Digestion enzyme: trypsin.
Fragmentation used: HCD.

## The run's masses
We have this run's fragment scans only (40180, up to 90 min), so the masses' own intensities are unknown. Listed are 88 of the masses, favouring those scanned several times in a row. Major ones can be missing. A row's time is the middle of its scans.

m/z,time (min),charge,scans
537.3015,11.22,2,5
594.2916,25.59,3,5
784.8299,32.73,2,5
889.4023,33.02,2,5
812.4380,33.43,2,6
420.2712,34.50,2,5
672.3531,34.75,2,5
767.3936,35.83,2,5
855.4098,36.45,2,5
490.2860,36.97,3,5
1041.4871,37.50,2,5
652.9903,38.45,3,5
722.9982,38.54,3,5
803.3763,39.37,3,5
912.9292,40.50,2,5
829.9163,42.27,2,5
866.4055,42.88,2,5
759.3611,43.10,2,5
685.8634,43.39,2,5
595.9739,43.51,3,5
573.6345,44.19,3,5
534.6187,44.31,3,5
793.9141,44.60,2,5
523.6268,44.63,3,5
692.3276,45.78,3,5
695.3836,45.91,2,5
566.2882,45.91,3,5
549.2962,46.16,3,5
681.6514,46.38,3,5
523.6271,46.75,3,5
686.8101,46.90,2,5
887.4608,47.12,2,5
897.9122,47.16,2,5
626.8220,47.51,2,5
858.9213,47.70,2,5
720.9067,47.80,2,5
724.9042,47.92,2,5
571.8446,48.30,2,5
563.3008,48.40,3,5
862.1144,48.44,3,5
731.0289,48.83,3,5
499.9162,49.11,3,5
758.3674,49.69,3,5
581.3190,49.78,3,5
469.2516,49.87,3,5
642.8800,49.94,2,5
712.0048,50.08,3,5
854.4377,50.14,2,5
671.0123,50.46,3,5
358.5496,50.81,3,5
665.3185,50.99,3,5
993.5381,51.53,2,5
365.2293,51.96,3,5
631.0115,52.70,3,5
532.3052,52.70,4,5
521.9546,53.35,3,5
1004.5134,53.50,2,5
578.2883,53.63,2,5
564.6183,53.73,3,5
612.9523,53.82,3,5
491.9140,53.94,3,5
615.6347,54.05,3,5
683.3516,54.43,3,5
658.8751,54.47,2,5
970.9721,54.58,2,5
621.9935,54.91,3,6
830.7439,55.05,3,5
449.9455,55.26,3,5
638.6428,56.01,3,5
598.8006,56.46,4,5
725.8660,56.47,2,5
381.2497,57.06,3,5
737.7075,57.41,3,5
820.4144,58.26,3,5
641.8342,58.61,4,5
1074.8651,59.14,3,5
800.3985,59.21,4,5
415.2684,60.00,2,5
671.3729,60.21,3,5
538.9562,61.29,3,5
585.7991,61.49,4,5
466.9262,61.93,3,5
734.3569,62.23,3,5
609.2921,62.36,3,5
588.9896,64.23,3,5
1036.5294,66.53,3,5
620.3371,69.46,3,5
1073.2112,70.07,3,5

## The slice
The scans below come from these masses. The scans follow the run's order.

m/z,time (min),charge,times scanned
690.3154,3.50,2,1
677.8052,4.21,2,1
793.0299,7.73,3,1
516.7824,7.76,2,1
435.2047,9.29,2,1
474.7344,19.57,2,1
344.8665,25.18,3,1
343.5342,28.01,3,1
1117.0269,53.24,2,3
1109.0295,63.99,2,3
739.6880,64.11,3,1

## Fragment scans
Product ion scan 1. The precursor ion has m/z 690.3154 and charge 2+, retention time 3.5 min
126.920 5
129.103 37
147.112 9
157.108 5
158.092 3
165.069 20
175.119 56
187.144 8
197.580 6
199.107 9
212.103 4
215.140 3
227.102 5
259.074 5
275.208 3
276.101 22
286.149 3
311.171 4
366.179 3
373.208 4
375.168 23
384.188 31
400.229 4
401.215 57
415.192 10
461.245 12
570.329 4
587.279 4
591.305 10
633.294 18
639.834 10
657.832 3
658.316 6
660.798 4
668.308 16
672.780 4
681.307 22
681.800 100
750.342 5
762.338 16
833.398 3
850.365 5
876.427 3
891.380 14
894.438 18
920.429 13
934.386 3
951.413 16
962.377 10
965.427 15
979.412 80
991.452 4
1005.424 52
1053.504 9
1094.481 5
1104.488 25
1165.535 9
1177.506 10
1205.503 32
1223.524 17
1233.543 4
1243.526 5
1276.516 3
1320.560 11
Marked peaks: {"y1-H2O+": 157.108, "y1-NH3+": 158.092, "y1+": 175.119, "int. EP-CO": 199.107, "int. EP": 227.102, "b2+": 286.149, "y3-NH3+": 384.188, "y3+": 401.215, "b3+": 415.192, "y5+": 587.279, "prec-H2O++": 681.307, "prec-NH3++": 681.800, "y6+": 750.342, "b7+": 850.365, "a8+": 951.413, "b8-NH3+": 962.377, "y8+": 965.427, "b8+": 979.412, "y9+": 1094.481, "a10+": 1177.506, "b10+": 1205.503, "y10+": 1223.524}
Interpretation: REETNYGEPER - 0.99

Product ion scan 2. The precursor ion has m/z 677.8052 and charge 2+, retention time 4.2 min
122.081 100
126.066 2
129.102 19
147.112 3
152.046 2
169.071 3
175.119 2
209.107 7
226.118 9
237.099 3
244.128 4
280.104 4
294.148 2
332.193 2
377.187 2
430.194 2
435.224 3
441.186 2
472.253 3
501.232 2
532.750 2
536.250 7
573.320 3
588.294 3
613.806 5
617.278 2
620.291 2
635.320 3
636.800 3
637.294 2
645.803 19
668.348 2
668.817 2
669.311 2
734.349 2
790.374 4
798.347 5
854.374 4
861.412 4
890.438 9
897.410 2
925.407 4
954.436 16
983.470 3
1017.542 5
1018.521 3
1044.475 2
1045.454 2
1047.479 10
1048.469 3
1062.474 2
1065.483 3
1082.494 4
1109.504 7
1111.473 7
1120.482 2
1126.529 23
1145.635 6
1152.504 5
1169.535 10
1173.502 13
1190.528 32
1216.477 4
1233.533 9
Marked peaks: {"y1-H2O+": 129.102, "y1+": 147.112, "b2-H2O+": 226.118, "b2+": 244.128, "y2+": 294.148, "y3-CH4SO+": 377.187, "b4+": 430.194, "y3+": 441.186, "b5+": 501.232, "y11-CH4SO++": 588.294, "y11++": 620.291, "prec-CH4SO++": 645.803, "y7-CH4SO+": 790.374, "y7+": 854.374, "y8-CH4SO+": 861.412, "y8+": 925.407, "y10-CH4SO+": 1047.479, "y10+": 1111.473}
Interpretation: DKGEAGNLEM(+15.99)M(+15.99)K - 0.90

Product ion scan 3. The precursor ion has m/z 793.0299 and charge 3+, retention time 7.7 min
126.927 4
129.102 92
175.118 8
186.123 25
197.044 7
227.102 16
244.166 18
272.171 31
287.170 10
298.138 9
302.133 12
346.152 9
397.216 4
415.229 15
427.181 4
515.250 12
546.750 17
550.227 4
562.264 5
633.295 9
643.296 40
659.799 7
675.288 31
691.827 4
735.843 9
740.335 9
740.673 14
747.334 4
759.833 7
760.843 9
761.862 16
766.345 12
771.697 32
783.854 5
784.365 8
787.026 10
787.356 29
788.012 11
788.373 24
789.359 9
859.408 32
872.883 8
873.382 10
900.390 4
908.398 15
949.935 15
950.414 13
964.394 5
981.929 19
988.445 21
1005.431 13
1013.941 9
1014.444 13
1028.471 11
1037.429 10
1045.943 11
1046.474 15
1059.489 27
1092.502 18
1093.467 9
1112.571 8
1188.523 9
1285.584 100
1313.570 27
Marked peaks: nothing assigned
Interpretation: no reliable match

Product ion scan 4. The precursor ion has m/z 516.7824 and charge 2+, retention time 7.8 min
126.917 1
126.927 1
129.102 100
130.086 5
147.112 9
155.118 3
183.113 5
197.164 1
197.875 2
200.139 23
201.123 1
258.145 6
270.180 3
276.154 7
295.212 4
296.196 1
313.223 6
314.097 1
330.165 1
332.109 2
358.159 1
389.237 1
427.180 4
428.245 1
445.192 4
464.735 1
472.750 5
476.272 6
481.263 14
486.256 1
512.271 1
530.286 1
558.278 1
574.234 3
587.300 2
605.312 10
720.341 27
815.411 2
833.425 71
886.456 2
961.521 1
Marked peaks: {"y1-H2O+": 129.102, "y1-NH3+": 130.086, "y1+": 147.112, "b2-NH3+": 183.113, "b2+": 200.139, "int. SL": 201.123, "y2-H2O+": 258.145, "y2+": 276.154, "b3-H2O+": 295.212, "b3-NH3+": 296.196, "b3+": 313.223, "int. DES-H2O": 314.097, "int. ESL": 330.165, "int. DES": 332.109, "int. IDE": 358.159, "y3+": 389.237, "b4+": 428.245, "int. IDES": 445.192, "y8-NH3++": 472.750, "y4+": 476.272, "y8++": 481.263, "int. KIDE": 486.256, "y5-H2O+": 587.300, "y5+": 605.312, "y6+": 720.341, "y7-H2O+": 815.411, "y7+": 833.425, "b8+": 886.456, "y8+": 961.521}
Interpretation: AKIDESLEK - 0.99

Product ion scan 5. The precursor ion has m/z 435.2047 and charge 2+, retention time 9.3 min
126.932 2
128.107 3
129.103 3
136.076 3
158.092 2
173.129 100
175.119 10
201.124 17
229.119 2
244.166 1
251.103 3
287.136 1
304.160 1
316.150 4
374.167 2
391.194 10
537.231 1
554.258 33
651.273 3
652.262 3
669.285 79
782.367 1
Marked peaks: {"Y immonium": 136.076, "y1-NH3+": 158.092, "a2+": 173.129, "y1+": 175.119, "b2+": 201.124, "int. LD": 229.119, "int. YS": 251.103, "y2-NH3+": 287.136, "y2+": 304.160, "b3+": 316.150, "y3-NH3+": 374.167, "y3+": 391.194, "y4-NH3+": 537.231, "y4+": 554.258, "y5-H2O+": 651.273, "y5-NH3+": 652.262, "y5+": 669.285, "y6+": 782.367}
Interpretation: SLDYSER - 0.99

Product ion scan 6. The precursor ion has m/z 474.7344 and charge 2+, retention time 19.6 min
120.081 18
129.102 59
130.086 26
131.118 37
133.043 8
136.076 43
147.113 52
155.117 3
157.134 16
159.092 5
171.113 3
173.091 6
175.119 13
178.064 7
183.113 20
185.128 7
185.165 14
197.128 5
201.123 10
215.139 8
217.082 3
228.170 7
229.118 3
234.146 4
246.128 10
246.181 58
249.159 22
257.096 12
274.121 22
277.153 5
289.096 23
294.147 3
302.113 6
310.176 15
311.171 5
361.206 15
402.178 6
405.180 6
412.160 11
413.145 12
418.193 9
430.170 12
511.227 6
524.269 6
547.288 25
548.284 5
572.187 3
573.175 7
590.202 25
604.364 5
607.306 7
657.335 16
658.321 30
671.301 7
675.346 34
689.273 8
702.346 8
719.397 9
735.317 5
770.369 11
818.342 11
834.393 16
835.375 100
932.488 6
Marked peaks: {"y1-H2O+": 129.102, "y1-NH3+": 130.086, "C(cam) immonium": 133.043, "y1+": 147.113, "W immonium": 159.092, "y2-H2O+": 228.170, "a2+": 246.128, "y2+": 246.181, "b2+": 274.121, "int. C(+57.02)Q": 289.096, "int. WD": 302.113, "y3+": 361.206, "b3+": 402.178, "y6++": 418.193, "int. QWD": 430.170, "y4+": 547.288, "int. C(+57.02)QWD": 590.202, "y5-H2O+": 657.335, "y5-NH3+": 658.321, "y5+": 675.346, "y6-NH3+": 818.342, "y6+": 835.375}
Interpretation: IC(+57.02)QWDVK - 0.99

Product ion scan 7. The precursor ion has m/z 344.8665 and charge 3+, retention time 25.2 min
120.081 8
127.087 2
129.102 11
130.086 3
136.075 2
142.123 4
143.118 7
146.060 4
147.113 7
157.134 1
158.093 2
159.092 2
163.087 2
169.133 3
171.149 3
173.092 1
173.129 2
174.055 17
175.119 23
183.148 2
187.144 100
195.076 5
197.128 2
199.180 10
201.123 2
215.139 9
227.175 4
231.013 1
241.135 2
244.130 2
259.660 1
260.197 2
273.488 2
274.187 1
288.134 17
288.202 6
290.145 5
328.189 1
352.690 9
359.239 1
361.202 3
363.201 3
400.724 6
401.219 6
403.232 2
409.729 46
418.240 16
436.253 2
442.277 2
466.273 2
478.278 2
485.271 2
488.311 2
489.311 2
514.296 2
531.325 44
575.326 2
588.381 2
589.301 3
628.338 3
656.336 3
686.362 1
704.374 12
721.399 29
Marked peaks: {"y1-NH3+": 158.093, "W immonium": 159.092, "y1+": 175.119, "a2+": 187.144, "b2-H2O+": 197.128, "b2+": 215.139, "int. KD": 244.130, "y6+++": 273.488, "int. PW(+3.99)": 288.134, "y2+": 290.145, "y5-NH3++": 352.690, "y5++": 361.202, "y6-H2O++": 400.724, "int. LPW(+3.99)": 401.219, "y6++": 409.729, "y3+": 418.240, "y7++": 466.273, "y4-NH3+": 514.296, "y4+": 531.325, "y5-NH3+": 704.374, "y5+": 721.399}
Interpretation: TLPW(+3.99)LKDR - 0.90

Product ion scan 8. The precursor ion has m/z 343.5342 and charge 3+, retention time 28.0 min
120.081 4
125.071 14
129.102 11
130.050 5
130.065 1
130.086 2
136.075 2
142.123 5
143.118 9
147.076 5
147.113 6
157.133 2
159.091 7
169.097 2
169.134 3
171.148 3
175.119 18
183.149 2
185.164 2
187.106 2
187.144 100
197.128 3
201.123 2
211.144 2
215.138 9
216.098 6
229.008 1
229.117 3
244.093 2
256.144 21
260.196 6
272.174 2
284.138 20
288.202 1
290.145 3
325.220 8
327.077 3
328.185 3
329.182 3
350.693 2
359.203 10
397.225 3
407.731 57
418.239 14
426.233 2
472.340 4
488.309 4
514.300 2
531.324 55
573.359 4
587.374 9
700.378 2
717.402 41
Against scan 7, the neutral mass is about 4.00 Da lighter. The peaks in common include scan 7's b2+, y1+, y2+, y3+ and y4+. Moved by the same mass, divided by the ion's charge: that scan's y5+ to 717.402, y5++ to 359.203, y6++ to 407.731.
Marked peaks: {"W immonium": 159.091, "y1+": 175.119, "int. LP-CO": 183.149, "a2+": 187.144, "b2-H2O+": 197.128, "int. LP": 211.144, "b2+": 215.138, "int. PW-CO": 256.144, "int. PW": 284.138, "y2+": 290.145, "y5-NH3++": 350.693, "y5++": 359.203, "int. LPW": 397.225, "y6++": 407.731, "y3+": 418.239, "y4-NH3+": 514.300, "y4+": 531.324, "y5-NH3+": 700.378, "y5+": 717.402}
Interpretation: TLPWLKDR - 0.99

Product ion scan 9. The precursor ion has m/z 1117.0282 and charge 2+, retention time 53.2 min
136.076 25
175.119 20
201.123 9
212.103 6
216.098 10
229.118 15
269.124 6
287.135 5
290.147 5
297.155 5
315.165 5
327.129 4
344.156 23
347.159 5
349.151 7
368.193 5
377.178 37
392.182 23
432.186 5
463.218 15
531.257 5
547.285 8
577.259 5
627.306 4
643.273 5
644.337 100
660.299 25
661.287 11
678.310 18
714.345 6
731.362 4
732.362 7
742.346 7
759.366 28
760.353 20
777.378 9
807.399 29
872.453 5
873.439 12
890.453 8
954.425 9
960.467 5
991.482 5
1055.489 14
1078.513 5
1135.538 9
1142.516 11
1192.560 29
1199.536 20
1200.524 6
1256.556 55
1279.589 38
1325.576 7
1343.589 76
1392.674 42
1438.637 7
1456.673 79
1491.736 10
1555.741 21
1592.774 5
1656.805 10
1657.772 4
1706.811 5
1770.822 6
Marked peaks: {"Y immonium": 136.076, "y1+": 175.119, "a2+": 201.123, "int. NT": 216.098, "b2+": 229.118, "int. ANT-H2O": 269.124, "int. ANT": 287.135, "y2+": 290.147, "int. NTV-H2O": 297.155, "int. NTV": 315.165, "int. YAN": 349.151, "y3+": 377.178, "b3+": 392.182, "b4+": 463.218, "y5+": 547.285, "b5+": 577.259, "y6-NH3+": 627.306, "y6+": 644.337, "b6-H2O+": 660.299, "b6-NH3+": 661.287, "b6+": 678.310, "b7-H2O+": 759.366, "b7-NH3+": 760.353, "b7+": 777.378, "y7+": 807.399, "b8-H2O+": 872.453, "b8-NH3+": 873.439, "b8+": 890.453, "b9-NH3+": 960.467, "y9-CH4SO+": 991.482, "y9+": 1055.489, "y10-CH4SO+": 1078.513, "y11-CH4SO+": 1135.538, "y10+": 1142.516, "y12-CH4SO+": 1192.560, "y11+": 1199.536, "y12+": 1256.556, "y13-CH4SO+": 1279.589, "y13-H2O+": 1325.576, "y13+": 1343.589, "y14-CH4SO+": 1392.674, "y14+": 1456.673, "y15-CH4SO+": 1491.736, "y15+": 1555.741, "y17+": 1770.822}
Interpretation: DLYANTVLSGGSTM(+15.99)YPGISDR - 0.99

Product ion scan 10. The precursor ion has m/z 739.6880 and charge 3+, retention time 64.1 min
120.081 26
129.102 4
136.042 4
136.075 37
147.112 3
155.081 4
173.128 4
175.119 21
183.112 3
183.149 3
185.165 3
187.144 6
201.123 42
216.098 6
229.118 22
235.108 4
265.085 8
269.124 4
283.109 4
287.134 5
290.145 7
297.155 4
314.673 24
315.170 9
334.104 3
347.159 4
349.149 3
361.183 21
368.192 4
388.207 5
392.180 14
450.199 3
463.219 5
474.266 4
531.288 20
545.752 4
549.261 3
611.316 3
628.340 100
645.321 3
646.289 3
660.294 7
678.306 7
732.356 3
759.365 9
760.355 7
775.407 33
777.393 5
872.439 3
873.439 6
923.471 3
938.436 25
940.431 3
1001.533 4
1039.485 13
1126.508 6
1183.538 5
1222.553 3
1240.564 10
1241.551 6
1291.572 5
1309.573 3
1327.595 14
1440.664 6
Compared with scan 9, the neutral mass is about 16.00 Da lighter. Recurring here: that scan's b2+, b3+, b4+, b6+, y1+ and y2+. Shifted by that mass: scan 9's y9+ to 1039.485, y10+ to 1126.508, y11+ to 1183.538, y12+ to 1240.564, y13+ to 1327.595.
Marked peaks: {"Y immonium": 136.075, "int. PG": 155.081, "y1+": 175.119, "a2+": 201.123, "int. NT": 216.098, "b2+": 229.118, "int. YA": 235.108, "int. ANT-H2O": 269.124, "int. ANT": 287.134, "y2+": 290.145, "int. YAN": 349.149, "b3+": 392.180, "int. YANT": 450.199, "b4+": 463.219, "b6-H2O+": 660.294, "b6+": 678.306, "b7-H2O+": 759.365, "b7-NH3+": 760.355, "b8-H2O+": 872.439, "b8-NH3+": 873.439, "y8+": 938.436, "y9+": 1039.485, "y10+": 1126.508, "y11+": 1183.538, "y12-H2O+": 1222.553, "y12+": 1240.564, "y13-H2O+": 1309.573, "y13+": 1327.595, "y14+": 1440.664}
Interpretation: DLYANTVLSGGSTMYPGISDR - 0.99

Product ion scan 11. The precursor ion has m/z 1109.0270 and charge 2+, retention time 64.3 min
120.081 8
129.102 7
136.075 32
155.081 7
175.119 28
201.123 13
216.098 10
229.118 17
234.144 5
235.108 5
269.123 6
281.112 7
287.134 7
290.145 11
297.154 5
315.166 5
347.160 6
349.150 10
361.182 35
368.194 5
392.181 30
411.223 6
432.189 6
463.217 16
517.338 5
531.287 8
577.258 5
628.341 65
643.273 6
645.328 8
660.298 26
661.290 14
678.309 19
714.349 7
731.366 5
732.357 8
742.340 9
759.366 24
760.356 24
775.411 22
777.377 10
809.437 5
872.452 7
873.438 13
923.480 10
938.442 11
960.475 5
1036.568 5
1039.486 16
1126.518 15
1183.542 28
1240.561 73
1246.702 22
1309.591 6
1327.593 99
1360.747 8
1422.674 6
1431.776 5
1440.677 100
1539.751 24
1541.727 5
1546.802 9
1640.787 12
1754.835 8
Same neutral mass as scan 10, at another charge and at about the same time. Recurring here: scan 10's y2+, y8+, y9+, y10+, y11+, y12+, y13+ and y14+.
Marked peaks: {"Y immonium": 136.075, "int. PG": 155.081, "y1+": 175.119, "a2+": 201.123, "int. NT": 216.098, "b2+": 229.118, "int. YA": 235.108, "int. ANT-H2O": 269.123, "int. ANT": 287.134, "y2+": 290.145, "int. NTV-H2O": 297.154, "int. NTV": 315.166, "int. YAN": 349.150, "b3+": 392.181, "b4+": 463.217, "b5+": 577.258, "b6-H2O+": 660.298, "b6+": 678.309, "b7-H2O+": 759.366, "b7-NH3+": 760.356, "b7+": 777.377, "b8-H2O+": 872.452, "b8-NH3+": 873.438, "y8+": 938.442, "y9+": 1039.486, "y10+": 1126.518, "y11+": 1183.542, "y12+": 1240.561, "y13-H2O+": 1309.591, "y13+": 1327.593, "y14-H2O+": 1422.674, "y14+": 1440.677, "y15+": 1539.751, "y16+": 1640.787, "y17+": 1754.835}
Interpretation: DLYANTVLSGGSTMYPGISDR - 0.99

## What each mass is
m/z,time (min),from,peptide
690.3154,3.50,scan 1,REETNYGEPER
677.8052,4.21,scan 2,DKGEAGNLEM(+15.99)M(+15.99)K
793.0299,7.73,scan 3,unknown
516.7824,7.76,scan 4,AKIDESLEK
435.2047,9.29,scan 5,SLDYSER
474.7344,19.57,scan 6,IC(+57.02)QWDVK
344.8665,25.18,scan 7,TLPW(+3.99)LKDR
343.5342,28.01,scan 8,TLPWLKDR
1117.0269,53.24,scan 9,DLYANTVLSGGSTM(+15.99)YPGISDR
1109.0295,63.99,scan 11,DLYANTVLSGGSTMYPGISDR
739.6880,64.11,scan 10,DLYANTVLSGGSTMYPGISDR